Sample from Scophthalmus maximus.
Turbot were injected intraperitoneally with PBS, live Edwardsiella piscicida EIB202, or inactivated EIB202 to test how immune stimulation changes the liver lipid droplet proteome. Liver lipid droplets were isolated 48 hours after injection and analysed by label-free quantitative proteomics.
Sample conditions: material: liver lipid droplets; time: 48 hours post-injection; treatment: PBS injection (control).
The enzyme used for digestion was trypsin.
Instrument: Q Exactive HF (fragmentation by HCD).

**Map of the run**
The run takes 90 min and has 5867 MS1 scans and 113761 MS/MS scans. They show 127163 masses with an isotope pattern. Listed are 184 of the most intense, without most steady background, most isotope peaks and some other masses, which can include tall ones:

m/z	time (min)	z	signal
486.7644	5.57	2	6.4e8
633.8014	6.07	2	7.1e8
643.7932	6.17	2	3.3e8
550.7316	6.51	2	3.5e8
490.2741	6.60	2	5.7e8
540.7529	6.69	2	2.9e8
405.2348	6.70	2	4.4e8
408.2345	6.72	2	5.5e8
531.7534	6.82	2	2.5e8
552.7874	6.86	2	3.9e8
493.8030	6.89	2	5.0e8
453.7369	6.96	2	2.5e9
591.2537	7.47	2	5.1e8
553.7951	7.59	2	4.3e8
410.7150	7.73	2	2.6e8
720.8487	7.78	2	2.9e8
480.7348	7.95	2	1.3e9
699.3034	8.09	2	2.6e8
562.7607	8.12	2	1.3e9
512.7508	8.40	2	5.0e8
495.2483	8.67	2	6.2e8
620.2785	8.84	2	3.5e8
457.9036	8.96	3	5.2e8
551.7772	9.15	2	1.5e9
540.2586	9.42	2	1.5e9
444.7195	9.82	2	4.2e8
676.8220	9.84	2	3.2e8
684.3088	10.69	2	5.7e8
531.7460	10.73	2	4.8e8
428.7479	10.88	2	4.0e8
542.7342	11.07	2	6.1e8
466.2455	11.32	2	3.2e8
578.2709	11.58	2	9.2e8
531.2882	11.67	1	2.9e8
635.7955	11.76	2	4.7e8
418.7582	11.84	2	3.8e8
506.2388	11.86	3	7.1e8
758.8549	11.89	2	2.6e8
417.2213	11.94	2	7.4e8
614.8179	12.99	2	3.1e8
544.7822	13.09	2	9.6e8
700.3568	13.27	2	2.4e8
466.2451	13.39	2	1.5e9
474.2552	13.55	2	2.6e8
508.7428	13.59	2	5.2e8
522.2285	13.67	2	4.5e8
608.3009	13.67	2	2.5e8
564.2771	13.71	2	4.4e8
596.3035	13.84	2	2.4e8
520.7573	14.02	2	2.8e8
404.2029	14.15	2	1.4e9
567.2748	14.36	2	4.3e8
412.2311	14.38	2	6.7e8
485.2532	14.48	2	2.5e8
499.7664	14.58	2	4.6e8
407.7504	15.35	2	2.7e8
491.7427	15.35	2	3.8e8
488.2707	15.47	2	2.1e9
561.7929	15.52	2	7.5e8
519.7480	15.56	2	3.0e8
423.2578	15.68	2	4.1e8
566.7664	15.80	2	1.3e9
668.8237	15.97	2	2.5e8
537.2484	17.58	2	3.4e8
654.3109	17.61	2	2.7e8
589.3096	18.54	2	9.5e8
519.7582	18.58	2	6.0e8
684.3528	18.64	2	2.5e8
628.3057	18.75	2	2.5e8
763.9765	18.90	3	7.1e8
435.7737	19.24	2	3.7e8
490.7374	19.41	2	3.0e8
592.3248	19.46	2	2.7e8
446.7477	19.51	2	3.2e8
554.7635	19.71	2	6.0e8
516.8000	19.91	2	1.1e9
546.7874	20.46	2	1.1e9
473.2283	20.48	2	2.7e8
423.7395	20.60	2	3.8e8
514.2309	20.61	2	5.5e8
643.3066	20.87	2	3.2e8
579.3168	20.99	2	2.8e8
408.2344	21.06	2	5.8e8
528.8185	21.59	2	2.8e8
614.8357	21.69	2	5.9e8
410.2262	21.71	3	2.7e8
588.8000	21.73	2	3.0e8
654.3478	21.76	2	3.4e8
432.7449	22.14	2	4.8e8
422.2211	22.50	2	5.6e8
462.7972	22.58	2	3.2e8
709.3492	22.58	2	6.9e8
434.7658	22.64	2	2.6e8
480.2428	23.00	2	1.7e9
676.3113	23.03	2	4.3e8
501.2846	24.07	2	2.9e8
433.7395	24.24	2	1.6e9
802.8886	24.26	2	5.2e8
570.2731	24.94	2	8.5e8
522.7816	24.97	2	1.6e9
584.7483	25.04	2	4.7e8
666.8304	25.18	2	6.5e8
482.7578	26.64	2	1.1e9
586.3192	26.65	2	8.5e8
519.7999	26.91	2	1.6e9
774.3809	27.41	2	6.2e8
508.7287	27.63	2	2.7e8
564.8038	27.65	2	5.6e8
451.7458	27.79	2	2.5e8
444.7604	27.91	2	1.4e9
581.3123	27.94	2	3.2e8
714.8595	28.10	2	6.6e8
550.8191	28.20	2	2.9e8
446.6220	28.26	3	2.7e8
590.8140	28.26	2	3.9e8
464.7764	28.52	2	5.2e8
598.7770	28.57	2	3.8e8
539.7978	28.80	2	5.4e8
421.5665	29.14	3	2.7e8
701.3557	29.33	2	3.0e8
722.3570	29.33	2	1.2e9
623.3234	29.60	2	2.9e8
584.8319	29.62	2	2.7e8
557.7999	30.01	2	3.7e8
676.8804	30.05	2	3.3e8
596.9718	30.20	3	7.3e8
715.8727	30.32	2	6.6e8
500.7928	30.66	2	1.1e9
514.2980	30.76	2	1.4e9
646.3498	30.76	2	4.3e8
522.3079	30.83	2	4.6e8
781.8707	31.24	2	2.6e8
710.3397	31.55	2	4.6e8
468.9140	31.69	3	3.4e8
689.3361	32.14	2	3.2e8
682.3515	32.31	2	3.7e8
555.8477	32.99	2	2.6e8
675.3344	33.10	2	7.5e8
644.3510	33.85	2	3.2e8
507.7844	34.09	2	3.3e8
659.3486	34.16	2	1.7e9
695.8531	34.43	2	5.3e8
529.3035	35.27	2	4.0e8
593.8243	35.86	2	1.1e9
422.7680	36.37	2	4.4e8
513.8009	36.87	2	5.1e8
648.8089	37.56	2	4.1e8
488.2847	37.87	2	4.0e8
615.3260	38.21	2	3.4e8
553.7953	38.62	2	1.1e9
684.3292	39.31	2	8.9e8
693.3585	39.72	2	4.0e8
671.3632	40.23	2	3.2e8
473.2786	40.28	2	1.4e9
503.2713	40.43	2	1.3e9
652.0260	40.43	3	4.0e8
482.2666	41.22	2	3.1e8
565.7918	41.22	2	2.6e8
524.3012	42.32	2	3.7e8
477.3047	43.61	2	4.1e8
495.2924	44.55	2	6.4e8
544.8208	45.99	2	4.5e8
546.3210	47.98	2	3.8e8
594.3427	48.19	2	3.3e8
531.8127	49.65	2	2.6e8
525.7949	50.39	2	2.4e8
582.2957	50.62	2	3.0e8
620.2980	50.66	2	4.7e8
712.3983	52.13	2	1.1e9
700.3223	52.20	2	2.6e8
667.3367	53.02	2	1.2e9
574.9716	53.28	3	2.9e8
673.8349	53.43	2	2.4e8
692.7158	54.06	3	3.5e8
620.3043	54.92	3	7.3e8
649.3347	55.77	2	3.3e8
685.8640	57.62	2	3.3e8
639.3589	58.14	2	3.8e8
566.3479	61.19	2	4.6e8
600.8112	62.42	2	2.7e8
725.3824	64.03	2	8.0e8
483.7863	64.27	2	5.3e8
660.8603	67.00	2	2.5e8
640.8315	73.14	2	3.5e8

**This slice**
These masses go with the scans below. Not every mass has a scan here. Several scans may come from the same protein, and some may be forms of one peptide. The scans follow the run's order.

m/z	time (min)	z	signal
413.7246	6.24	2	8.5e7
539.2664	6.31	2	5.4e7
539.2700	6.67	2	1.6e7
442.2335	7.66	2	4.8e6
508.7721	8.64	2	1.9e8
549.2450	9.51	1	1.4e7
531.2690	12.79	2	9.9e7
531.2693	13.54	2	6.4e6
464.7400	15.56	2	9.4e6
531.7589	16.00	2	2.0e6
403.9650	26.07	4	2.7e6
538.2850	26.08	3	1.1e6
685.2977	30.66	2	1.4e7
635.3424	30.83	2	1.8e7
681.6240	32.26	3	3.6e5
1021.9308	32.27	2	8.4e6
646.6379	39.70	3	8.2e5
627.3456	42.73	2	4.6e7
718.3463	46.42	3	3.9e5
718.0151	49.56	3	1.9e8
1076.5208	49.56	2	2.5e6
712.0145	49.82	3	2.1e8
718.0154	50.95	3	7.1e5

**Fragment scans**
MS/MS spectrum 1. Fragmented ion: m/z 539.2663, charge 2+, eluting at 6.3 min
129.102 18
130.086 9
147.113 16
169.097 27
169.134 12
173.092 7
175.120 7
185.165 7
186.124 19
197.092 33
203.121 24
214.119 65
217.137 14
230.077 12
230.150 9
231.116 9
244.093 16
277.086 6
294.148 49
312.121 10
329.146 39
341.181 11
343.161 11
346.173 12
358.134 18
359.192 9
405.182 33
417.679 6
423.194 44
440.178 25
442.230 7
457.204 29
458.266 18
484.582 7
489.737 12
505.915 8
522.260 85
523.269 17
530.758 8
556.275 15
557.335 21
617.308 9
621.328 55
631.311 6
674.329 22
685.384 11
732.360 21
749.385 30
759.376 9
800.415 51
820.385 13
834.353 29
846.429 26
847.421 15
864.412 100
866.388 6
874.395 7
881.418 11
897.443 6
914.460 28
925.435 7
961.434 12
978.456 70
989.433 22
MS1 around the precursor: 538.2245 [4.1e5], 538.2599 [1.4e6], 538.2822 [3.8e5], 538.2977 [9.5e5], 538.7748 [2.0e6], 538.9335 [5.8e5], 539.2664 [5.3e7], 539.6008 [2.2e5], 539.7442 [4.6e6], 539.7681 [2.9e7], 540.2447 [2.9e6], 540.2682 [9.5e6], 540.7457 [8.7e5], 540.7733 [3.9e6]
Annotation: [(147.113, "y1"), (294.148, "y2"), (423.194, "y3"), (522.260, "y4"), (621.328, "y5"), (749.385, "y6"), (864.412, "y7"), (978.456, "y8"), (214.119, "b2"), (329.146, "b3"), (457.204, "b4"), (556.275, "b5"), (129.102, "y1-H2O"), (130.086, "y1-NH3"), (230.150, "y2-CH4SO"), (359.192, "y3-CH4SO"), (405.182, "y3-H2O"), (685.384, "y6-CH4SO"), (732.360, "y6-NH3"), (800.415, "y7-CH4SO"), (914.460, "y8-CH4SO"), (961.434, "y8-NH3"), (197.092, "b2-NH3"), (312.121, "b3-NH3"), (440.178, "b4-NH3"), (186.124, "a2"), (530.758, "prec-NH3++"), (230.077, "internal-ND"), (244.093, "internal-DQ"), (277.086, "internal-EM[+15.9949]"), (343.161, "internal-DQV"), (358.134, "internal-NDQ"), (442.230, "internal-DQVV")]
Sequences that fit:
1) VNDQVVEM[+15.9949]K (prob. 99%)
From: Putative fibrinogen alpha chain-like (SMAX5B_004442, A0A2U9B054)

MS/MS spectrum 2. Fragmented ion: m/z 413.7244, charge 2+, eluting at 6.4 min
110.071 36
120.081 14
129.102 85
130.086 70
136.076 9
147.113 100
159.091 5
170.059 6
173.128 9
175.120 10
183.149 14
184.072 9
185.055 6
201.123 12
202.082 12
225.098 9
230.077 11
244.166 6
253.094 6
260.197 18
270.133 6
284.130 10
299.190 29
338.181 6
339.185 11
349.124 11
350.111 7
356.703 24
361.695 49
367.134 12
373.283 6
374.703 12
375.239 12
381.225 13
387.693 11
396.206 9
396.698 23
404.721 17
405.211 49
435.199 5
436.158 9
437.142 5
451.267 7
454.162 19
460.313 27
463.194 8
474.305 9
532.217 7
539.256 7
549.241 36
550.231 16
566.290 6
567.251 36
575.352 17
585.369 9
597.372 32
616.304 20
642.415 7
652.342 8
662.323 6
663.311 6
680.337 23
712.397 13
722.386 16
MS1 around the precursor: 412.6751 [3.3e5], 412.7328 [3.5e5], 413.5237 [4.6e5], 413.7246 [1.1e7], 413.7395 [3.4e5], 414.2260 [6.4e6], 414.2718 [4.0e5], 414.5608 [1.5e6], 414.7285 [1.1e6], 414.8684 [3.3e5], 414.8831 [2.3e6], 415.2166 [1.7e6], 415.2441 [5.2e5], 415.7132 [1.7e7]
Annotation: [(147.113, "y1"), (260.197, "y2"), (373.283, "y3"), (460.313, "y4"), (597.372, "y5"), (299.190, "y5++"), (712.397, "y6"), (356.703, "y6++"), (230.077, "b2"), (367.134, "b3"), (454.162, "b4"), (567.251, "b5"), (284.130, "b5++"), (680.337, "b6"), (129.102, "y1-H2O"), (130.086, "y1-NH3"), (349.124, "b3-H2O"), (350.111, "b3-NH3"), (436.158, "b4-H2O"), (437.142, "b4-NH3"), (549.241, "b5-H2O"), (550.231, "b5-NH3"), (662.323, "b6-H2O"), (663.311, "b6-NH3"), (202.082, "a2"), (539.256, "a5"), (652.342, "a6"), (404.721, "prec-H2O++"), (405.211, "prec-NH3++"), (173.128, "internal-SL-CO"), (201.123, "internal-SL"), (225.098, "internal-HS"), (253.094, "internal-DH"), (338.181, "internal-HSL"), (451.267, "internal-HSLL"), (110.071, "H immonium")]
Sequences that fit:
1) NDHSLLK (prob. 99%)
From: Putative fibrinogen alpha chain-like (SMAX5B_004442, A0A2U9B054)

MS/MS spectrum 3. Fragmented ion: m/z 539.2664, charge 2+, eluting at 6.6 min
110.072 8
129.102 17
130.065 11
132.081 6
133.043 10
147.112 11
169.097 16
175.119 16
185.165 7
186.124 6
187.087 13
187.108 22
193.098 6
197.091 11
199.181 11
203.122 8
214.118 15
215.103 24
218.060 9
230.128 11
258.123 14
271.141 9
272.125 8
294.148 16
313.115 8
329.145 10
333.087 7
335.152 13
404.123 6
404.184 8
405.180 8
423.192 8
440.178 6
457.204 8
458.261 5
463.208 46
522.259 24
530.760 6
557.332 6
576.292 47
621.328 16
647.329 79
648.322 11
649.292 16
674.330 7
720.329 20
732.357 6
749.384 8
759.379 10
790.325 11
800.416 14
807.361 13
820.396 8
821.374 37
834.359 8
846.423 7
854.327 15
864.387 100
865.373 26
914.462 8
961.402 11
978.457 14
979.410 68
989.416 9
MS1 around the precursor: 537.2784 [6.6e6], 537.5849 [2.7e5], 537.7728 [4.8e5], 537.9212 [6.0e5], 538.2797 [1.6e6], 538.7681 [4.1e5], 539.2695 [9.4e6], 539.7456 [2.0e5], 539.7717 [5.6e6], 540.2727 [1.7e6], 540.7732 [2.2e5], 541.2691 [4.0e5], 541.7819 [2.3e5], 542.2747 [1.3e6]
Same precursor as scan 1 and at about the same time. Shared peaks include scan 1's b4, y1, y2, y3, y4, y5, y6 and y8.
Annotation: [(147.112, "y1"), (294.148, "y2"), (423.192, "y3"), (522.259, "y4"), (621.328, "y5"), (749.384, "y6"), (978.457, "y8"), (214.118, "b2"), (329.145, "b3"), (457.204, "b4"), (129.102, "y1-H2O"), (405.180, "y3-H2O"), (458.261, "y4-CH4SO"), (557.332, "y5-CH4SO"), (732.357, "y6-NH3"), (800.416, "y7-CH4SO"), (914.462, "y8-CH4SO"), (197.091, "b2-NH3"), (440.178, "b4-NH3"), (186.124, "a2")]
Sequences that fit:
1) VNDQVVEM[+15.9949]K (prob. 99%)
From: Putative fibrinogen alpha chain-like (SMAX5B_004442, A0A2U9B054)

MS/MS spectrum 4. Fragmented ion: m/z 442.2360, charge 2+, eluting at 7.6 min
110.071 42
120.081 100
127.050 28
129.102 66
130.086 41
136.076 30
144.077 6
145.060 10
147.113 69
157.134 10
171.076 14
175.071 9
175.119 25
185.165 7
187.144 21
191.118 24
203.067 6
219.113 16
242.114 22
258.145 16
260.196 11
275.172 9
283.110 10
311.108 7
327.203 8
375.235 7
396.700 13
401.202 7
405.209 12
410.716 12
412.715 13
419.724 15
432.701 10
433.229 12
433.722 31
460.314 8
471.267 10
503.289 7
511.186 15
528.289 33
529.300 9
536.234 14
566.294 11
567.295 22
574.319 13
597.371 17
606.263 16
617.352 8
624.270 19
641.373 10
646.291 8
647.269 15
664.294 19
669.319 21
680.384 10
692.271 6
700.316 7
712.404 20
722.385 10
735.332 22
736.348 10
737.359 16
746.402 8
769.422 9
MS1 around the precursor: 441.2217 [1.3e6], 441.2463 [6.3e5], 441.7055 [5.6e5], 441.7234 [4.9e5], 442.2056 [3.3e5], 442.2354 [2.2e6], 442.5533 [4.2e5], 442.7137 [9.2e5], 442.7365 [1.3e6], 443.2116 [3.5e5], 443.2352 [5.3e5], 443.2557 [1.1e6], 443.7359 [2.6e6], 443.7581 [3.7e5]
Compared with scan 2, this peptide measures about 57.02 Da heavier. Shared peaks include that scan's y1, y2, y4, y5 and y6. Moved by the same mass: that scan's b4 to 511.186, b5 to 624.270, b6 to 737.359.
Annotation: [(147.113, "y1"), (260.196, "y2"), (460.314, "y4"), (597.371, "y5"), (712.404, "y6"), (511.186, "b4"), (624.270, "b5"), (737.359, "b6"), (129.102, "y1-H2O"), (130.086, "y1-NH3"), (606.263, "b5-H2O"), (144.077, "a1"), (433.229, "prec-H2O++"), (433.722, "prec-NH3++"), (110.071, "H immonium")]
Sequences that fit:
1) [+57.0215]-NDHSLLK (prob. 60%)
2) ND[+57.0215]HSLLK (prob. 10%)
These differ only in where the modification sits.
From: Putative fibrinogen alpha chain-like (SMAX5B_004442, A0A2U9B054), if the peptide is right

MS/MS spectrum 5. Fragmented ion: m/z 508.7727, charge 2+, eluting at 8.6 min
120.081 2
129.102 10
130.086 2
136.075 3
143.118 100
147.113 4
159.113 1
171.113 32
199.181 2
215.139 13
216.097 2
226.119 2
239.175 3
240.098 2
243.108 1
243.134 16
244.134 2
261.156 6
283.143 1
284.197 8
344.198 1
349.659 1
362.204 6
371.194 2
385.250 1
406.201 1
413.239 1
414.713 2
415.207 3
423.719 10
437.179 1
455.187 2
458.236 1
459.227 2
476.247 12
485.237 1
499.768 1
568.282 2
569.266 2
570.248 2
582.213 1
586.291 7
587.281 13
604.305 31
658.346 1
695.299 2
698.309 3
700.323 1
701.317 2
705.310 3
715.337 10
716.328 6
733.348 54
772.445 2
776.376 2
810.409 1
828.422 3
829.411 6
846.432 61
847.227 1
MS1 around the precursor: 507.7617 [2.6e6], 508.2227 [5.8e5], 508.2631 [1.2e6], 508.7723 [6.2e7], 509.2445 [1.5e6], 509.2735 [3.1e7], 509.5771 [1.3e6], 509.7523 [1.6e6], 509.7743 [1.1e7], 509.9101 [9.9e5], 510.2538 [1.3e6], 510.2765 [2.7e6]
Annotation: [(147.113, "y1"), (261.156, "y2"), (362.204, "y3"), (476.247, "y4"), (604.305, "y5"), (733.348, "y6"), (846.432, "y7"), (423.719, "y7++"), (171.113, "b2"), (284.197, "b3"), (413.239, "b4"), (129.102, "y1-H2O"), (130.086, "y1-NH3"), (458.236, "y4-H2O"), (586.291, "y5-H2O"), (587.281, "y5-NH3"), (715.337, "y6-H2O"), (716.328, "y6-NH3"), (828.422, "y7-H2O"), (829.411, "y7-NH3"), (414.713, "y7-H2O++"), (415.207, "y7-NH3++"), (143.118, "a2"), (499.768, "prec-H2O++"), (215.139, "internal-LE-CO"), (216.097, "internal-NT"), (243.108, "internal-QN"), (243.134, "internal-LE"), (371.194, "internal-LEQ"), (485.237, "internal-LEQN")]
Sequences that fit:
1) GILEQNTNK (prob. 99%)
From: Putative fibrinogen alpha chain-like (SMAX5B_004442, A0A2U9B054)

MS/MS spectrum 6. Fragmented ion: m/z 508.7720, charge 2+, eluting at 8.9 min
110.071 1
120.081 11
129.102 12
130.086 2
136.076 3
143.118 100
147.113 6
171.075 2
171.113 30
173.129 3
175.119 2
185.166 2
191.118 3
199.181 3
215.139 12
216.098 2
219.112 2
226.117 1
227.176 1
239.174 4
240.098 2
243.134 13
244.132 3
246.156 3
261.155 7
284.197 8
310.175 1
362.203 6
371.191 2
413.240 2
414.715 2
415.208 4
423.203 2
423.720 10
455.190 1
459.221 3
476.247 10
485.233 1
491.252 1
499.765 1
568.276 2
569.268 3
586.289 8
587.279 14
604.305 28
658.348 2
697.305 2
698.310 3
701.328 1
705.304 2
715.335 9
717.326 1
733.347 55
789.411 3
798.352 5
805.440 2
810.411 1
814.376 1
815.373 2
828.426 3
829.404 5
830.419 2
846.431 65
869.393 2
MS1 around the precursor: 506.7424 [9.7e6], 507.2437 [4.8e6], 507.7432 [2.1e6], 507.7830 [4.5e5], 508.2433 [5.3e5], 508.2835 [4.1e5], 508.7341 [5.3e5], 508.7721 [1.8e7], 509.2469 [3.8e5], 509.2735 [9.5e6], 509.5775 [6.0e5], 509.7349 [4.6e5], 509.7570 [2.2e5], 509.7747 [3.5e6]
The same precursor as scan 5 and at about the same time. Recurring here: that scan's y1, y2, y3, y4, y5, y6, y7 and y7++.
Annotation: [(147.113, "y1"), (261.155, "y2"), (362.203, "y3"), (476.247, "y4"), (604.305, "y5"), (733.347, "y6"), (846.431, "y7"), (423.720, "y7++"), (171.113, "b2"), (284.197, "b3"), (413.240, "b4"), (129.102, "y1-H2O"), (130.086, "y1-NH3"), (244.132, "y2-NH3"), (459.221, "y4-NH3"), (586.289, "y5-H2O"), (587.279, "y5-NH3"), (715.335, "y6-H2O"), (828.426, "y7-H2O"), (829.404, "y7-NH3"), (414.715, "y7-H2O++"), (415.208, "y7-NH3++"), (143.118, "a2"), (499.765, "prec-H2O++"), (199.181, "internal-IL-CO"), (215.139, "internal-LE-CO"), (216.098, "internal-NT"), (227.176, "internal-IL"), (243.134, "internal-LE"), (371.191, "internal-LEQ"), (485.233, "internal-LEQN")]
Sequences that fit:
1) GILEQNTNK (prob. 99%)
From: Putative fibrinogen alpha chain-like (SMAX5B_004442, A0A2U9B054)

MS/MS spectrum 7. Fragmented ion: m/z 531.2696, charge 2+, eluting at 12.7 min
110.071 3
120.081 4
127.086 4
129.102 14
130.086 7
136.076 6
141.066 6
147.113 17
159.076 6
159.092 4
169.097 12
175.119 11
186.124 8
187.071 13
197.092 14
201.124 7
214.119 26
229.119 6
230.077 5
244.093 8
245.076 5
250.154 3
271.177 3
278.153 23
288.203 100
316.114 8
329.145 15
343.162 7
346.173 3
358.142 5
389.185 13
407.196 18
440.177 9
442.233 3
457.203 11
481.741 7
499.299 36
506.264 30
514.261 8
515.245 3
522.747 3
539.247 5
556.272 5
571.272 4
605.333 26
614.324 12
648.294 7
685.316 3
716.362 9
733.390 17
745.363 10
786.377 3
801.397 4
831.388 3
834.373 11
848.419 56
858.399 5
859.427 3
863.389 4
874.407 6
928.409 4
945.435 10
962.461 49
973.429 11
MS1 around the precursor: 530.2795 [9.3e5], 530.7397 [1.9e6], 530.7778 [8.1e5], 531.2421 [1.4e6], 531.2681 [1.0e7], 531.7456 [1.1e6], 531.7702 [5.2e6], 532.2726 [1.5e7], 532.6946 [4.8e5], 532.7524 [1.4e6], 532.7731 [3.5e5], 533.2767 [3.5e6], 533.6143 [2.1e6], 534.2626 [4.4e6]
Against scan 1, this peptide measures about 15.99 Da lighter. Recurring here: scan 1's b2, b3, b4, b5 and y1. Moved by the same mass: scan 1's y2 to 278.153, y3 to 407.196, y4 to 506.264, y5 to 605.333, y6 to 733.390.
Annotation: [(147.113, "y1"), (278.153, "y2"), (407.196, "y3"), (506.264, "y4"), (605.333, "y5"), (733.390, "y6"), (848.419, "y7"), (962.461, "y8"), (214.119, "b2"), (329.145, "b3"), (457.203, "b4"), (556.272, "b5"), (129.102, "y1-H2O"), (130.086, "y1-NH3"), (389.185, "y3-H2O"), (716.362, "y6-NH3"), (831.388, "y7-NH3"), (945.435, "y8-NH3"), (197.092, "b2-NH3"), (440.177, "b4-NH3"), (539.247, "b5-NH3"), (186.124, "a2"), (201.124, "internal-VE-CO"), (229.119, "internal-VE"), (230.077, "internal-ND"), (244.093, "internal-DQ"), (343.162, "internal-DQV")]
Sequences that fit:
1) VNDQVVEMK (prob. 99%)
From: Putative fibrinogen alpha chain-like (SMAX5B_004442, A0A2U9B054)

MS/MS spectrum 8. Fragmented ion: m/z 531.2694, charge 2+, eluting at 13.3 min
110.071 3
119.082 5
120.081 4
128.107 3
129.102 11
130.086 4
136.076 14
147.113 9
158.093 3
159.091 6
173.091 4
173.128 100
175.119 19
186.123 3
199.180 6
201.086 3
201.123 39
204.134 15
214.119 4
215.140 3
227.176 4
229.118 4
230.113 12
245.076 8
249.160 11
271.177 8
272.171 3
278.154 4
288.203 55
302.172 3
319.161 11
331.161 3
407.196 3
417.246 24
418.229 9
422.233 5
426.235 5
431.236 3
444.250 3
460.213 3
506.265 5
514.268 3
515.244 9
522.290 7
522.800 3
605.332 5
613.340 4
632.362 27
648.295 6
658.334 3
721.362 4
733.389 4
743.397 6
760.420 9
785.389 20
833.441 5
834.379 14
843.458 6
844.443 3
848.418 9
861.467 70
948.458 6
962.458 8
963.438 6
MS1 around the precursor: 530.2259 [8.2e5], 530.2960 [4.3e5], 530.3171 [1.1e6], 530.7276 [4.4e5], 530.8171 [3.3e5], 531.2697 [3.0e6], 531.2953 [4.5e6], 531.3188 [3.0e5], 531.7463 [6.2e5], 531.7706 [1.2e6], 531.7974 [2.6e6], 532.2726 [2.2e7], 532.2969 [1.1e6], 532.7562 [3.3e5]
Same precursor as scan 7. Recurring here: that scan's y1, y2, y3, y4, y5, y6, y7 and y8.
Annotation: [(147.113, "y1"), (278.154, "y2"), (407.196, "y3"), (506.265, "y4"), (605.332, "y5"), (733.389, "y6"), (848.418, "y7"), (962.458, "y8"), (214.119, "b2"), (129.102, "y1-H2O"), (130.086, "y1-NH3"), (186.123, "a2")]
Sequences that fit:
1) VNDQVVEMK (prob. 90%)
From: Putative fibrinogen alpha chain-like (SMAX5B_004442, A0A2U9B054)

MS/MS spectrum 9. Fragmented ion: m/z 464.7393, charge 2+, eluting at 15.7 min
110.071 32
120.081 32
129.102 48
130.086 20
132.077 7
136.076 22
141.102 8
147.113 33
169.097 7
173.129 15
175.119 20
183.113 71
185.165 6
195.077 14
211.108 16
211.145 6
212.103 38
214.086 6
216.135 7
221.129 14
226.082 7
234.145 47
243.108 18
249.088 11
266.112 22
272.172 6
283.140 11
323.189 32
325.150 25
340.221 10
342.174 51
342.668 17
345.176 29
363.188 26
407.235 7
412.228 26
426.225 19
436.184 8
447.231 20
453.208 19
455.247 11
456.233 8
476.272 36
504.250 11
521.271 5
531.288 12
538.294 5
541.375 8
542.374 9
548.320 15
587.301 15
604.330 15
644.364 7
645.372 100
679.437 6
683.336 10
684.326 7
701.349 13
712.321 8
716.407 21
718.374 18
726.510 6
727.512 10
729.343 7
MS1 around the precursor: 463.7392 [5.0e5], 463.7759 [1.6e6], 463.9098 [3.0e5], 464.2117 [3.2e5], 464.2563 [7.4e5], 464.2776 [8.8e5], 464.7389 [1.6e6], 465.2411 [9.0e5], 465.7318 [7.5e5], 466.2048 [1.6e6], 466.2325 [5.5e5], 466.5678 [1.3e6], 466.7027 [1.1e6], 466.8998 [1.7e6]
Annotation: [(147.113, "y1"), (234.145, "y2"), (363.188, "y3"), (476.272, "y4"), (604.330, "y5"), (718.374, "y6"), (211.108, "b2"), (325.150, "b3"), (453.208, "b4"), (129.102, "y1-H2O"), (130.086, "y1-NH3"), (216.135, "y2-H2O"), (345.176, "y3-H2O"), (587.301, "y5-NH3"), (701.349, "y6-NH3"), (436.184, "b4-NH3"), (183.113, "a2")]
Sequences that fit:
1) [-17.0265]-QVNQLESK (prob. 99%)
From: Putative fibrinogen alpha chain-like (SMAX5B_004442, A0A2U9B054)
Another precursor seems to contribute: NPAPPLYR (2+), giving y1 175.119, b2 212.103, b3 283.140, y4 548.320, y5 645.372, y6 716.407

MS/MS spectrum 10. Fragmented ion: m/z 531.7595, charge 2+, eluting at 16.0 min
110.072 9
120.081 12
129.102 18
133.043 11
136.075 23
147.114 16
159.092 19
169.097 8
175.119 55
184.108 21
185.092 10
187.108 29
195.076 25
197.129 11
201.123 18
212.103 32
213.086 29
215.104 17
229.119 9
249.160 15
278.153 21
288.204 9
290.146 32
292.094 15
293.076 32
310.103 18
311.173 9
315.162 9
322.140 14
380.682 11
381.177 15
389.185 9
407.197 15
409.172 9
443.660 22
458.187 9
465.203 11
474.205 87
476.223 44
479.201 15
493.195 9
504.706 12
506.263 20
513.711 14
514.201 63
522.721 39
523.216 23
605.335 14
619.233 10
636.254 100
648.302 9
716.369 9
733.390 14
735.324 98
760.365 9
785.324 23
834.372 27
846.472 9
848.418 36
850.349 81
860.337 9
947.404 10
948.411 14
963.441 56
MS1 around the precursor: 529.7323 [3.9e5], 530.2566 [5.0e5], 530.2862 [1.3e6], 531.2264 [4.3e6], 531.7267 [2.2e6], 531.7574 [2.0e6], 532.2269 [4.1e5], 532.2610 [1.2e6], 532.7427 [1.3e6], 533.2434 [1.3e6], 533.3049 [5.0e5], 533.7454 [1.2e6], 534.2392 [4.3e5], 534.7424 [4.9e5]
Compared with scan 7, the neutral mass is about 0.98 Da heavier. Recurring here: scan 7's y1, y2, y3, y4, y5, y6 and y7. Moved by the same mass: that scan's b2 to 215.104, b4 to 458.187, y8 to 963.441.
Annotation: [(147.114, "y1"), (278.153, "y2"), (407.197, "y3"), (506.263, "y4"), (605.335, "y5"), (733.390, "y6"), (848.418, "y7"), (963.441, "y8"), (215.104, "b2"), (458.187, "b4"), (129.102, "y1-H2O"), (389.185, "y3-H2O"), (716.369, "y6-NH3"), (187.108, "a2")]
Sequences that fit:
1) VN[+0.9840]DQVVEMK (prob. 99%)
From: Putative fibrinogen alpha chain-like (SMAX5B_004442, A0A2U9B054)

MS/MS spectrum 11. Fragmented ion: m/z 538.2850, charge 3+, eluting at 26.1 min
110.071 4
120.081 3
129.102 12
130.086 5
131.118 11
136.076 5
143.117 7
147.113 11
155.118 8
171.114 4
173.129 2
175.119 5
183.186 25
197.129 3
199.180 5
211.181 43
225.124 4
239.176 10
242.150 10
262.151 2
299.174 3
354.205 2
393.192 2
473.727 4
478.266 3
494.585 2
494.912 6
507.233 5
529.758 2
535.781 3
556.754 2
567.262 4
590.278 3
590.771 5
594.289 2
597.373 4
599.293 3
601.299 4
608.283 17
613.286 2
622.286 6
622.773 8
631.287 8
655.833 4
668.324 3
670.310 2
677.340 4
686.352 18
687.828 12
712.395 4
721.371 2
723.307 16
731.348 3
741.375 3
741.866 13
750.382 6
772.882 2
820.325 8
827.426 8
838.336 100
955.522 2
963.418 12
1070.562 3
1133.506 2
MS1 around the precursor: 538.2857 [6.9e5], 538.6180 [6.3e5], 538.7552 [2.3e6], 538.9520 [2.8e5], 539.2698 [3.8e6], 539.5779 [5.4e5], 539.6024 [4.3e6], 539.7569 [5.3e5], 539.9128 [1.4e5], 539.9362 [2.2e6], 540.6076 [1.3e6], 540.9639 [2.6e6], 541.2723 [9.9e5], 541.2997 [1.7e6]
Relative to scan 2, this peptide measures about 786.40 Da heavier. Shared peaks include that scan's y1, y5 and y6.
Annotation: [(147.113, "y1"), (597.373, "y5"), (712.395, "y6"), (827.426, "y7"), (955.522, "y8"), (478.266, "y8++"), (1070.562, "y9"), (535.781, "y9++"), (601.299, "y10++"), (686.352, "y12++"), (750.382, "y13++"), (242.150, "b2"), (299.174, "b3"), (129.102, "y1-H2O"), (130.086, "y1-NH3"), (741.375, "y13-H2O++"), (741.866, "y13-NH3++"), (225.124, "b2-NH3"), (668.324, "b12-H2O++"), (110.071, "H immonium")]
Sequences that fit:
1) IQGLMDKN[+0.9840]DHSLLK (prob. 99%)
From: Putative fibrinogen alpha chain-like (SMAX5B_004442, A0A2U9B054)

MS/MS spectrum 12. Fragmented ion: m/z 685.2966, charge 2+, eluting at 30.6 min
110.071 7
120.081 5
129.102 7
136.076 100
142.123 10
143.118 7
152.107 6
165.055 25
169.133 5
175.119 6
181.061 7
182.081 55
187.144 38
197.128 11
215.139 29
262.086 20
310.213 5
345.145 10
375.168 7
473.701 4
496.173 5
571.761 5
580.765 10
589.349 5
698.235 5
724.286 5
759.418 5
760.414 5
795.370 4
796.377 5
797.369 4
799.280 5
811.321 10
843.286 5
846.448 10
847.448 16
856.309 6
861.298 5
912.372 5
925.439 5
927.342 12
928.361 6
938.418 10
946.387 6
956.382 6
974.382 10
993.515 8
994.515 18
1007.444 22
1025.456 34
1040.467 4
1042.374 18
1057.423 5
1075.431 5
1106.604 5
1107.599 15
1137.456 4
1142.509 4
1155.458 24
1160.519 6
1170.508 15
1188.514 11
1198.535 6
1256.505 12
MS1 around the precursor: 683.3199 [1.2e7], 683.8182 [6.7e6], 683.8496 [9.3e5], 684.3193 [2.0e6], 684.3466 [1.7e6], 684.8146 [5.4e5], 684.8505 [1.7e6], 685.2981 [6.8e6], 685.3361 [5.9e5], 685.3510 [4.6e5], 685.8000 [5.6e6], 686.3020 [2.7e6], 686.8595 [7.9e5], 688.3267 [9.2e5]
Annotation: [(182.081, "y1"), (345.145, "y2"), (856.309, "y7"), (927.342, "y8"), (1042.374, "y9"), (1155.458, "y10"), (1256.505, "y11"), (215.139, "b2"), (938.418, "b9"), (1025.456, "b10"), (1188.514, "b11"), (1137.456, "y10-H2O"), (197.128, "b2-H2O"), (310.213, "b3-H2O"), (1007.444, "b10-H2O"), (1170.508, "b11-H2O"), (187.144, "a2"), (1160.519, "a11"), (110.071, "H immonium"), (136.076, "Y immonium")]
Sequences that fit:
1) LTLDAGHDDSYY (prob. 99%)
From: Putative fibrinogen alpha chain-like (SMAX5B_004442, A0A2U9B054)

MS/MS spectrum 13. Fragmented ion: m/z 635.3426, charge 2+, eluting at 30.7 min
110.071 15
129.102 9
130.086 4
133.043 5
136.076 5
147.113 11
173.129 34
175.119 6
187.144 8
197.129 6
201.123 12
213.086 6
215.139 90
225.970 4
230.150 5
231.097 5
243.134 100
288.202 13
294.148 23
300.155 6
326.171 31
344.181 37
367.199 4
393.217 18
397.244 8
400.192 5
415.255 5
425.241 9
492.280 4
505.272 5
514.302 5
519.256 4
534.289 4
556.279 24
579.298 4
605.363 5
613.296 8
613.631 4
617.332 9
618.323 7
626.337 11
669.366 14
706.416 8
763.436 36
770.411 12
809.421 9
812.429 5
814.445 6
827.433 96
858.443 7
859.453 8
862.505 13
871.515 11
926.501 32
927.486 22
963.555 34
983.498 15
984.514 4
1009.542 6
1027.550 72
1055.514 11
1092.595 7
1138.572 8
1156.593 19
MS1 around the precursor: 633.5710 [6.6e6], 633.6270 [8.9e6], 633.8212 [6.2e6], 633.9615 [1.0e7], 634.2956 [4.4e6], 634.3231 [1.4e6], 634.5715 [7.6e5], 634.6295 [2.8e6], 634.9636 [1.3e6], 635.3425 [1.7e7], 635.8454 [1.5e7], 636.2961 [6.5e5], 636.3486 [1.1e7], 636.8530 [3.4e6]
Annotation: [(147.113, "y1"), (294.148, "y2"), (393.217, "y3"), (556.279, "y4"), (669.366, "y5"), (770.411, "y6"), (827.433, "y7"), (926.501, "y8"), (1027.550, "y9"), (1156.593, "y10"), (243.134, "b2"), (344.181, "b3"), (129.102, "y1-H2O"), (130.086, "y1-NH3"), (230.150, "y2-CH4SO"), (492.280, "y4-CH4SO"), (605.363, "y5-CH4SO"), (706.416, "y6-CH4SO"), (763.436, "y7-CH4SO"), (809.421, "y7-H2O"), (862.505, "y8-CH4SO"), (963.555, "y9-CH4SO"), (1009.542, "y9-H2O"), (505.272, "y9-H2O++"), (1092.595, "y10-CH4SO"), (1138.572, "y10-H2O"), (326.171, "b3-H2O"), (425.241, "b4-H2O"), (859.453, "b8-H2O"), (215.139, "a2"), (626.337, "prec-H2O++"), (173.129, "internal-TV-CO"), (201.123, "internal-TV"), (213.086, "internal-ET-H2O"), (231.097, "internal-ET"), (136.076, "Y immonium")]
Sequences that fit:
1) IETVGTLYVM[+15.9949]K (prob. 99%)
From: Putative fibrinogen alpha chain-like (SMAX5B_004442, A0A2U9B054)

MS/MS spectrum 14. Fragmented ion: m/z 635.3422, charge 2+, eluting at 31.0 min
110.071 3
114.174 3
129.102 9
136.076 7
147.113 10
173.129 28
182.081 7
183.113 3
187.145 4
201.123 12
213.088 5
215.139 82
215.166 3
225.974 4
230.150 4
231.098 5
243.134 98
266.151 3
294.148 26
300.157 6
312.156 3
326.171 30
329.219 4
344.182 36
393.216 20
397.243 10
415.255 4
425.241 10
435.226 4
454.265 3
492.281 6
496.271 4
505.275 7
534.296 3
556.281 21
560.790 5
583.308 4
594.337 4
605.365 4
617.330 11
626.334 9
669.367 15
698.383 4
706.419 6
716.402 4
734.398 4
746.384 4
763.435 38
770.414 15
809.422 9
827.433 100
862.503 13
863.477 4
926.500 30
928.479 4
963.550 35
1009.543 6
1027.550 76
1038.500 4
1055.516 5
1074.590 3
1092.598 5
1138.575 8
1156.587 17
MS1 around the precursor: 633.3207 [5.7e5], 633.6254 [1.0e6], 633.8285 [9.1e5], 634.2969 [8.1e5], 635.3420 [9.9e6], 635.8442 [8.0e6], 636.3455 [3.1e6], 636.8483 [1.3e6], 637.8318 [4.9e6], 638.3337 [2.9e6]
Same precursor as scan 13 and at about the same time. The peaks in common include scan 13's y3, y4, y5, y6, y7, y8, y9 and y10.
Annotation: [(147.113, "y1"), (294.148, "y2"), (393.216, "y3"), (556.281, "y4"), (669.367, "y5"), (770.414, "y6"), (827.433, "y7"), (926.500, "y8"), (1027.550, "y9"), (1156.587, "y10"), (243.134, "b2"), (344.182, "b3"), (129.102, "y1-H2O"), (230.150, "y2-CH4SO"), (329.219, "y3-CH4SO"), (492.281, "y4-CH4SO"), (605.365, "y5-CH4SO"), (763.435, "y7-CH4SO"), (809.422, "y7-H2O"), (862.503, "y8-CH4SO"), (963.550, "y9-CH4SO"), (1009.543, "y9-H2O"), (505.275, "y9-H2O++"), (1092.598, "y10-CH4SO"), (1138.575, "y10-H2O"), (326.171, "b3-H2O"), (425.241, "b4-H2O"), (583.308, "b6-H2O"), (215.139, "a2"), (626.334, "prec-H2O++"), (173.129, "internal-TV-CO"), (183.113, "internal-TV-H2O"), (201.123, "internal-TV"), (213.088, "internal-ET-H2O"), (231.098, "internal-ET"), (435.226, "internal-GTLY"), (136.076, "Y immonium")]
Sequences that fit:
1) IETVGTLYVM[+15.9949]K (prob. 99%)
From: Putative fibrinogen alpha chain-like (SMAX5B_004442, A0A2U9B054)

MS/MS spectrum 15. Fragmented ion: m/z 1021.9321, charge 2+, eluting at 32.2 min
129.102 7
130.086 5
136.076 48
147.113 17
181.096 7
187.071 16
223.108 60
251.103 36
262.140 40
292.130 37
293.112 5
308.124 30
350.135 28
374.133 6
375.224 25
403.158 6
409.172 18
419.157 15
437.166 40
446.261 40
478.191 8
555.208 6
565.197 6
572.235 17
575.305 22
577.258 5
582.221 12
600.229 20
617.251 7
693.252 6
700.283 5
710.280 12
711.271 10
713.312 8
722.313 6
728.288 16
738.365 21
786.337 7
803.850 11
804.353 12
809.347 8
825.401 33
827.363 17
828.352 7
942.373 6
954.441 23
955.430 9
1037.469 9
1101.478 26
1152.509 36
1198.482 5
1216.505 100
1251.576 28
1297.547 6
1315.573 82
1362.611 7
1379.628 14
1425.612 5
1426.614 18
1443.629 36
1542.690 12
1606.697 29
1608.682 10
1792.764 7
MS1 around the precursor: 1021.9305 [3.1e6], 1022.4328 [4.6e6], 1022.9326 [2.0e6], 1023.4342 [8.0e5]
Annotation: [(147.113, "y1"), (262.140, "y2"), (375.224, "y3"), (446.261, "y4"), (575.305, "y5"), (738.365, "y6"), (825.401, "y7"), (954.441, "y8"), (1101.478, "y9"), (1216.505, "y10"), (1315.573, "y11"), (1443.629, "y12"), (722.313, "y12++"), (1606.697, "y13"), (803.850, "y13++"), (1792.764, "y15"), (251.103, "b2"), (308.124, "b3"), (437.166, "b4"), (600.229, "b5"), (728.288, "b6"), (827.363, "b7"), (129.102, "y1-H2O"), (130.086, "y1-NH3"), (1152.509, "y10-CH4SO"), (1251.576, "y11-CH4SO"), (1379.628, "y12-CH4SO"), (1425.612, "y12-H2O"), (1426.614, "y12-NH3"), (713.312, "y12-H2O++"), (1542.690, "y13-CH4SO"), (419.157, "b4-H2O"), (582.221, "b5-H2O"), (710.280, "b6-H2O"), (809.347, "b7-H2O"), (223.108, "a2"), (409.172, "a4"), (572.235, "a5"), (187.071, "internal-GE"), (292.130, "internal-YQ"), (293.112, "internal-EY"), (350.135, "internal-YGE"), (478.191, "internal-GEYQ"), (136.076, "Y immonium"), (804.353, "y13++ iso1")]
Sequences that fit:
1) SYGEYQVDM[+15.9949]ESYEALDK (prob. 99%)
From: Putative fibrinogen alpha chain-like (SMAX5B_004442, A0A2U9B054)

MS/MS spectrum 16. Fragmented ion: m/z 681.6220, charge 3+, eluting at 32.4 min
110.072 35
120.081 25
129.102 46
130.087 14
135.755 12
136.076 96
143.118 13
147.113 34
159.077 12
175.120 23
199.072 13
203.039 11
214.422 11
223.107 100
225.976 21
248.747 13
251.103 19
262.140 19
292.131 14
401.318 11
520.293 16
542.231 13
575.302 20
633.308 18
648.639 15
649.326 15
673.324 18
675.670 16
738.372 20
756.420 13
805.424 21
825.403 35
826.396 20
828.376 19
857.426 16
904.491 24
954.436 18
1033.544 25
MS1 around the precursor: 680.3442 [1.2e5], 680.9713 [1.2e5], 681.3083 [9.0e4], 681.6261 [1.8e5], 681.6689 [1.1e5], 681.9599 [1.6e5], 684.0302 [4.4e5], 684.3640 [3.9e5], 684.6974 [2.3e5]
The same neutral mass as scan 15, at another charge and at about the same time. Recurring here: scan 15's b2, y1, y2, y5, y6, y7 and y8.
Annotation: [(147.113, "y1"), (262.140, "y2"), (575.302, "y5"), (738.372, "y6"), (825.403, "y7"), (954.436, "y8"), (251.103, "b2"), (129.102, "y1-H2O"), (130.087, "y1-NH3"), (542.231, "y9-H2O++"), (223.107, "a2"), (292.131, "internal-YQ"), (136.076, "Y immonium")]
Sequences that fit:
1) SYGEYQVDM[+15.9949]ESYEALDK (prob. 90%)
From: Putative fibrinogen alpha chain-like (SMAX5B_004442, A0A2U9B054)

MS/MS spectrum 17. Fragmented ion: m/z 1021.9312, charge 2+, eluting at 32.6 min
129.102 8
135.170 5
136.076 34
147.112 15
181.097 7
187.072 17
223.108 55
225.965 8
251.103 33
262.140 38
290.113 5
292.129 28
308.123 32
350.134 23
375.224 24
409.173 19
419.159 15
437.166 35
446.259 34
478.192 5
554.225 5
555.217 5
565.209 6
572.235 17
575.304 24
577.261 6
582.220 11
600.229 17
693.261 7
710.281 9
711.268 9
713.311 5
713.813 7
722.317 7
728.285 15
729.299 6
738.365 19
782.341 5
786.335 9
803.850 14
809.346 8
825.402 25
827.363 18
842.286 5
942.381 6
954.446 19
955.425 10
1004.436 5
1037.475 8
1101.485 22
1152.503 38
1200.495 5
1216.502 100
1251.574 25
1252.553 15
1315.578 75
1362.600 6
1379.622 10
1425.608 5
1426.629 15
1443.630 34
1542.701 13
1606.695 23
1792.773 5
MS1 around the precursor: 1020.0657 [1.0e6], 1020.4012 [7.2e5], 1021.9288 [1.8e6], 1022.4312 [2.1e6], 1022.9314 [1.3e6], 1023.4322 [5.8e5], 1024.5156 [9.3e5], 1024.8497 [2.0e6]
Same precursor as scan 15 and at about the same time. Recurring here: scan 15's y9, y10, y11, y12, y12++, y13, y13++ and y15.
Annotation: [(147.112, "y1"), (262.140, "y2"), (375.224, "y3"), (446.259, "y4"), (575.304, "y5"), (738.365, "y6"), (825.402, "y7"), (954.446, "y8"), (1101.485, "y9"), (1216.502, "y10"), (1315.578, "y11"), (1443.630, "y12"), (722.317, "y12++"), (1606.695, "y13"), (803.850, "y13++"), (1792.773, "y15"), (251.103, "b2"), (308.123, "b3"), (437.166, "b4"), (600.229, "b5"), (728.285, "b6"), (827.363, "b7"), (942.381, "b8"), (129.102, "y1-H2O"), (1037.475, "y9-CH4SO"), (1152.503, "y10-CH4SO"), (1251.574, "y11-CH4SO"), (1425.608, "y12-H2O"), (713.311, "y12-H2O++"), (713.813, "y12-NH3++"), (1542.701, "y13-CH4SO"), (290.113, "b3-H2O"), (419.159, "b4-H2O"), (582.220, "b5-H2O"), (710.281, "b6-H2O"), (711.268, "b6-NH3"), (809.346, "b7-H2O"), (223.108, "a2"), (409.173, "a4"), (572.235, "a5"), (187.072, "internal-GE"), (292.129, "internal-YQ"), (350.134, "internal-YGE"), (478.192, "internal-GEYQ"), (136.076, "Y immonium")]
Sequences that fit:
1) SYGEYQVDM[+15.9949]ESYEALDK (prob. 99%)
From: Putative fibrinogen alpha chain-like (SMAX5B_004442, A0A2U9B054)

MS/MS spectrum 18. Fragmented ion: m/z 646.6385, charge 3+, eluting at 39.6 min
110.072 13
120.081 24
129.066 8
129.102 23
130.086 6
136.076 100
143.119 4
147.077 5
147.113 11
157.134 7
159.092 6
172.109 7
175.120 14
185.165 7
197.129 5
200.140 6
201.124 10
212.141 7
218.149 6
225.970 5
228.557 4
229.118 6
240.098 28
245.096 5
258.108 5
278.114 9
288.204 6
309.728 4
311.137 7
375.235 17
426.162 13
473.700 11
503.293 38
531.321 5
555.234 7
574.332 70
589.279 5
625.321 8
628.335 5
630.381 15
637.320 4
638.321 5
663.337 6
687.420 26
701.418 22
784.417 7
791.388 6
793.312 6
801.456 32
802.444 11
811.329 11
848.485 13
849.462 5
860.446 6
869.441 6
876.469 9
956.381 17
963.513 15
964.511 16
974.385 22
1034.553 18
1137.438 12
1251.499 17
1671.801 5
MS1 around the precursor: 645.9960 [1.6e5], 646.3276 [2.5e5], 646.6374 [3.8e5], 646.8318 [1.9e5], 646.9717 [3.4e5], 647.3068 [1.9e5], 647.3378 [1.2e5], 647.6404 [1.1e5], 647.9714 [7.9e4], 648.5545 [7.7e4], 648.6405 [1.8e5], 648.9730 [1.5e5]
Annotation: [(175.120, "y1"), (288.204, "y2"), (375.235, "y3"), (503.293, "y4"), (574.332, "y5"), (687.420, "y6"), (801.456, "y7"), (964.511, "y8"), (229.118, "b2"), (811.329, "b8"), (974.385, "b9"), (1137.438, "b10"), (1251.499, "b11"), (784.417, "y7-NH3"), (793.312, "b8-H2O"), (956.381, "b9-H2O"), (201.124, "a2"), (129.066, "internal-AG"), (278.114, "internal-YN"), (110.072, "H immonium"), (136.076, "Y immonium")]
Sequences that fit:
1) LDAGHDDSYYNLAQSLR (prob. 99%)
From: Putative fibrinogen alpha chain-like (SMAX5B_004442, A0A2U9B054)

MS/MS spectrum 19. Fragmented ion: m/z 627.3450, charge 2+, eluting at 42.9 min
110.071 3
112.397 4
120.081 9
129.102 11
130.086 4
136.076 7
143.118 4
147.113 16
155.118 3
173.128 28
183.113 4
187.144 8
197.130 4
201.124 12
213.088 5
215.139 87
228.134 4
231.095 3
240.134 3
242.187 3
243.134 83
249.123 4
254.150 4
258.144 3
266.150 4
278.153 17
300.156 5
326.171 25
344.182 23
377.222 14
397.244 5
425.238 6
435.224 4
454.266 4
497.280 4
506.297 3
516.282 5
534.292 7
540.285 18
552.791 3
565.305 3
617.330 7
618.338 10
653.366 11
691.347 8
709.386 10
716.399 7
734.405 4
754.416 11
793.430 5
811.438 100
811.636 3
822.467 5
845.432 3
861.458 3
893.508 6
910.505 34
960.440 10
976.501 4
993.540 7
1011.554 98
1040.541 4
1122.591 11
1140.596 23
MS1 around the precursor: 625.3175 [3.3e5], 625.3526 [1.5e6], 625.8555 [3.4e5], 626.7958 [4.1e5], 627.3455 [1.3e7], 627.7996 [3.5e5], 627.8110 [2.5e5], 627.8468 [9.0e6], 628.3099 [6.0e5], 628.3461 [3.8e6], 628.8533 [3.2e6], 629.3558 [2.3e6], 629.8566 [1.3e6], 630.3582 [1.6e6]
Against scan 14, the neutral mass is about 15.99 Da lighter. Shared peaks include scan 14's b2, b3 and y1. Moved by the same mass: scan 14's y2 to 278.153, y3 to 377.222, y4 to 540.285, y5 to 653.366, y6 to 754.416.
Annotation: [(147.113, "y1"), (278.153, "y2"), (377.222, "y3"), (540.285, "y4"), (653.366, "y5"), (754.416, "y6"), (811.438, "y7"), (910.505, "y8"), (1011.554, "y9"), (1140.596, "y10"), (243.134, "b2"), (344.182, "b3"), (129.102, "y1-H2O"), (130.086, "y1-NH3"), (793.430, "y7-H2O"), (993.540, "y9-H2O"), (497.280, "y9-H2O++"), (1122.591, "y10-H2O"), (326.171, "b3-H2O"), (425.238, "b4-H2O"), (215.139, "a2"), (618.338, "prec-H2O++"), (173.128, "internal-TV-CO"), (183.113, "internal-TV-H2O"), (201.124, "internal-TV"), (240.134, "internal-TVG-H2O"), (258.144, "internal-TVG"), (435.224, "internal-GTLY"), (136.076, "Y immonium")]
Sequences that fit:
1) IETVGTLYVMK (prob. 99%)
From: Putative fibrinogen alpha chain-like (SMAX5B_004442, A0A2U9B054)

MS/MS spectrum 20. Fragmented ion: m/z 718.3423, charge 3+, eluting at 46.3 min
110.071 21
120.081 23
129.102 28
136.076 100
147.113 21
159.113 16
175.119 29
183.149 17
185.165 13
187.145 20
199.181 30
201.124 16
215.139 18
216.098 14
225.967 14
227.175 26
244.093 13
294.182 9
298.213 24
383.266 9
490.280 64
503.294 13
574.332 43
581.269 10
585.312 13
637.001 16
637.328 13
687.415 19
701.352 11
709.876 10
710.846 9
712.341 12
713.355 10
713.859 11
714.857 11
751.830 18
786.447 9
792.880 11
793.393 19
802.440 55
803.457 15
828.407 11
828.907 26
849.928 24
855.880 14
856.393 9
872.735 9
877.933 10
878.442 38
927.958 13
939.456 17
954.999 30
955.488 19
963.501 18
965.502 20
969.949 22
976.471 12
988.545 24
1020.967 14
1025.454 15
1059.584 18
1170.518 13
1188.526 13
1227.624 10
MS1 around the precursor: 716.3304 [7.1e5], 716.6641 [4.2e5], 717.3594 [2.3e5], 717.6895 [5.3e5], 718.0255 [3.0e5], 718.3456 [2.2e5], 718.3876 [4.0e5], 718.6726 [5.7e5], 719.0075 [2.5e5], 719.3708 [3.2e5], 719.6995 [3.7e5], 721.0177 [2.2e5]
Relative to scan 18, the neutral mass is about 215.11 Da heavier. The peaks in common include that scan's y1, y4, y5 and y6.
Annotation: [(175.119, "y1"), (503.294, "y4"), (574.332, "y5"), (687.415, "y6"), (802.440, "y7"), (965.502, "y8"), (969.949, "y17++"), (215.139, "b2"), (1025.454, "b10"), (1188.526, "b11"), (1170.518, "b11-H2O"), (187.145, "a2"), (712.341, "prec-H2O+++"), (244.093, "internal-DAG"), (110.071, "H immonium"), (136.076, "Y immonium")]
Sequences that fit:
1) LTLDAGHDDSYYN[+0.9840]LAQSLR (prob. 99%)
From: Putative fibrinogen alpha chain-like (SMAX5B_004442, A0A2U9B054)

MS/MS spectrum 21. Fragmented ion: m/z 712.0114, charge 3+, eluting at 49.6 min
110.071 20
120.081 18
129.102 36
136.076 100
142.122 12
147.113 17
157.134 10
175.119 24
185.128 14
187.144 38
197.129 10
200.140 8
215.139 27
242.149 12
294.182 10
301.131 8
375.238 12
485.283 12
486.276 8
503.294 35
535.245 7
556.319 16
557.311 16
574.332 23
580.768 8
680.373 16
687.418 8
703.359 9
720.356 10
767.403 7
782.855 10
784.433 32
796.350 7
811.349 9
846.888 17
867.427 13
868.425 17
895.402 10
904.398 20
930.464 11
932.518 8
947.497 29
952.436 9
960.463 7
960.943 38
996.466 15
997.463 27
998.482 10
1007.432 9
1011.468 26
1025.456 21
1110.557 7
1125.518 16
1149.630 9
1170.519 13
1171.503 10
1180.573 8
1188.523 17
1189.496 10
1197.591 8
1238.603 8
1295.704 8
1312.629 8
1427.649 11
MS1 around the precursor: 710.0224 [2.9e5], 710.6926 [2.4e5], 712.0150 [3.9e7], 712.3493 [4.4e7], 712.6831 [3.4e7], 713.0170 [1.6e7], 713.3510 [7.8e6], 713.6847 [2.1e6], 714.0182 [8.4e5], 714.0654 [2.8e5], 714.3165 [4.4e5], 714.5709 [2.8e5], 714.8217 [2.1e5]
Annotation: no ion series assigned
Sequences that fit: no confident match

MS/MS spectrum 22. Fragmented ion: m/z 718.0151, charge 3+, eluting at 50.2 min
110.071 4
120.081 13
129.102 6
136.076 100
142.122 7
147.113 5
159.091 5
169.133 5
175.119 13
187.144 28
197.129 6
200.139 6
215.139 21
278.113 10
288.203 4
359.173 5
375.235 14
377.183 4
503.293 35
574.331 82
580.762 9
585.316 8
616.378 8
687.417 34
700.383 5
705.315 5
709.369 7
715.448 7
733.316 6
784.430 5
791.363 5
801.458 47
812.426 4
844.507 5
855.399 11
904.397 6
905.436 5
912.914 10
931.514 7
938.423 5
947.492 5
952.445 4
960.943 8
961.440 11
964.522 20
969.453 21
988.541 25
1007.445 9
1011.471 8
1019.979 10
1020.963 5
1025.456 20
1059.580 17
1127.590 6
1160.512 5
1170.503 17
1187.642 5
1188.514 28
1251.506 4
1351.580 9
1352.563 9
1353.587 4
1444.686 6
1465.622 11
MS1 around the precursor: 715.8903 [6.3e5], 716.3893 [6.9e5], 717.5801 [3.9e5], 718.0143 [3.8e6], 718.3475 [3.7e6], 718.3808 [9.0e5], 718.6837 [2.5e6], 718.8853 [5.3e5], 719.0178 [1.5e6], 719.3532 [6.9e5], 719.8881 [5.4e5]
Compared with scan 20, the neutral mass is about 0.98 Da lighter. Shared peaks include scan 20's b2, b10, b11, y1, y4, y5 and y6. Shifted by that mass, divided by the ion's charge: scan 20's y7 to 801.458, y8 to 964.522, y17++ to 969.453.
Annotation: [(175.119, "y1"), (288.203, "y2"), (375.235, "y3"), (503.293, "y4"), (574.331, "y5"), (687.417, "y6"), (801.458, "y7"), (964.522, "y8"), (1127.590, "y9"), (791.363, "y13++"), (855.399, "y15++"), (912.914, "y16++"), (969.453, "y17++"), (1019.979, "y18++"), (215.139, "b2"), (938.423, "b9"), (1025.456, "b10"), (1188.514, "b11"), (1351.580, "b12"), (1465.622, "b13"), (733.316, "b13++"), (784.430, "y7-NH3"), (947.492, "y8-NH3"), (904.397, "y16-NH3++"), (960.943, "y17-NH3++"), (1011.471, "y18-NH3++"), (197.129, "b2-H2O"), (1007.445, "b10-H2O"), (1170.503, "b11-H2O"), (187.144, "a2"), (278.113, "internal-YN"), (110.071, "H immonium"), (136.076, "Y immonium"), (961.440, "y17-NH3++ iso1")]
Sequences that fit:
1) LTLDAGHDDSYYNLAQSLR (prob. 99%)
From: Putative fibrinogen alpha chain-like (SMAX5B_004442, A0A2U9B054)

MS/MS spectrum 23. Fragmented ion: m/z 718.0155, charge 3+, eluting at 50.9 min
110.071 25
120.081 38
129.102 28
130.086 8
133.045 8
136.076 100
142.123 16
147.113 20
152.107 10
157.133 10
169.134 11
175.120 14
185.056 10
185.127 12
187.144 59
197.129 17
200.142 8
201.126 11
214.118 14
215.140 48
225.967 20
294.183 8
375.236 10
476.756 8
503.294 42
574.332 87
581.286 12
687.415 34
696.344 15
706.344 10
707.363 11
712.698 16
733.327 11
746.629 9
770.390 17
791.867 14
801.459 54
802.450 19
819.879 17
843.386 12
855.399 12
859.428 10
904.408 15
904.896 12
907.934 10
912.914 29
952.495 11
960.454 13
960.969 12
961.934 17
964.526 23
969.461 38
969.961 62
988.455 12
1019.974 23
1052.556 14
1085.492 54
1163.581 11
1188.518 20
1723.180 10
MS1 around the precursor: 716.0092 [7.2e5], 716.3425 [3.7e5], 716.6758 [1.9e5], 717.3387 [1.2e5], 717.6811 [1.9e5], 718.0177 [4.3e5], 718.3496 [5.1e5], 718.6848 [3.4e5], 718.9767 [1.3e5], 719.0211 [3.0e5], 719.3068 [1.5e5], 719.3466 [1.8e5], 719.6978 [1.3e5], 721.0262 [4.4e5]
Same precursor as scan 22. Shared peaks include scan 22's y5, y6, y7, y8, y15++, y16++, y17++ and y18++.
Annotation: [(175.120, "y1"), (375.236, "y3"), (503.294, "y4"), (574.332, "y5"), (687.415, "y6"), (801.459, "y7"), (964.526, "y8"), (819.879, "y14++"), (855.399, "y15++"), (912.914, "y16++"), (969.461, "y17++"), (1019.974, "y18++"), (215.140, "b2"), (1188.518, "b11"), (904.408, "y16-NH3++"), (960.454, "y17-H2O++"), (197.129, "b2-H2O"), (187.144, "a2"), (157.133, "internal-LA-CO"), (185.127, "internal-LA"), (201.126, "internal-SL"), (110.071, "H immonium"), (136.076, "Y immonium"), (969.961, "y17++ iso1")]
Sequences that fit:
1) LTLDAGHDDSYYNLAQSLR (prob. 99%)
From: Putative fibrinogen alpha chain-like (SMAX5B_004442, A0A2U9B054)

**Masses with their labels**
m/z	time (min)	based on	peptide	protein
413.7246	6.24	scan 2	NDHSLLK	Putative fibrinogen alpha chain-like (A0A2U9B054)
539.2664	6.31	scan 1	VNDQVVEM[+15.9949]K	Putative fibrinogen alpha chain-like (A0A2U9B054)
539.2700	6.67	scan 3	VNDQVVEM[+15.9949]K	Putative fibrinogen alpha chain-like (A0A2U9B054)
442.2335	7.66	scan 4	[+57.0215]-NDHSLLK (uncertain)	Putative fibrinogen alpha chain-like (A0A2U9B054), if the peptide is right
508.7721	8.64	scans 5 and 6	GILEQNTNK	Putative fibrinogen alpha chain-like (A0A2U9B054)
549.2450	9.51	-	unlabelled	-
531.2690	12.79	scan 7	VNDQVVEMK	Putative fibrinogen alpha chain-like (A0A2U9B054)
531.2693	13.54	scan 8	VNDQVVEMK	Putative fibrinogen alpha chain-like (A0A2U9B054)
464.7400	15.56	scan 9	[-17.0265]-QVNQLESK	Putative fibrinogen alpha chain-like (A0A2U9B054)
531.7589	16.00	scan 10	VN[+0.9840]DQVVEMK	Putative fibrinogen alpha chain-like (A0A2U9B054)
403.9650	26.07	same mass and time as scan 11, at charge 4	IQGLMDKN[+0.9840]DHSLLK	Putative fibrinogen alpha chain-like (A0A2U9B054)
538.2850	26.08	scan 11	IQGLMDKN[+0.9840]DHSLLK	Putative fibrinogen alpha chain-like (A0A2U9B054)
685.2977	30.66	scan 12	LTLDAGHDDSYY	Putative fibrinogen alpha chain-like (A0A2U9B054)
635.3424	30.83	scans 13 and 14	IETVGTLYVM[+15.9949]K	Putative fibrinogen alpha chain-like (A0A2U9B054)
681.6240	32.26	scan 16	SYGEYQVDM[+15.9949]ESYEALDK	Putative fibrinogen alpha chain-like (A0A2U9B054)
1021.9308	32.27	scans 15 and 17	SYGEYQVDM[+15.9949]ESYEALDK	Putative fibrinogen alpha chain-like (A0A2U9B054)
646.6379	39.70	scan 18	LDAGHDDSYYNLAQSLR	Putative fibrinogen alpha chain-like (A0A2U9B054)
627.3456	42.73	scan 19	IETVGTLYVMK	Putative fibrinogen alpha chain-like (A0A2U9B054)
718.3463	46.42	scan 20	LTLDAGHDDSYYN[+0.9840]LAQSLR	Putative fibrinogen alpha chain-like (A0A2U9B054)
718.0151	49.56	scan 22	LTLDAGHDDSYYNLAQSLR	Putative fibrinogen alpha chain-like (A0A2U9B054)
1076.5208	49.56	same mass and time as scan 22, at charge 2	LTLDAGHDDSYYNLAQSLR	Putative fibrinogen alpha chain-like (A0A2U9B054)
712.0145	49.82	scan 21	unlabelled	-
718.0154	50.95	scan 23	LTLDAGHDDSYYNLAQSLR	Putative fibrinogen alpha chain-like (A0A2U9B054)

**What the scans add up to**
- Scans 1, 2, 3, 5, 6, 7, 8, 9, 10, 11, 12, 13, 14, 15, 16, 17, 18, 19, 20, 22 and 23: 10 peptides of Putative fibrinogen alpha chain-like (SMAX5B_004442, A0A2U9B054). These scans cover residues 63-76, 83-91, 110-128, 152-160, 179-203 and 208-218 of its 892 residues. Scan 4 may belong here too.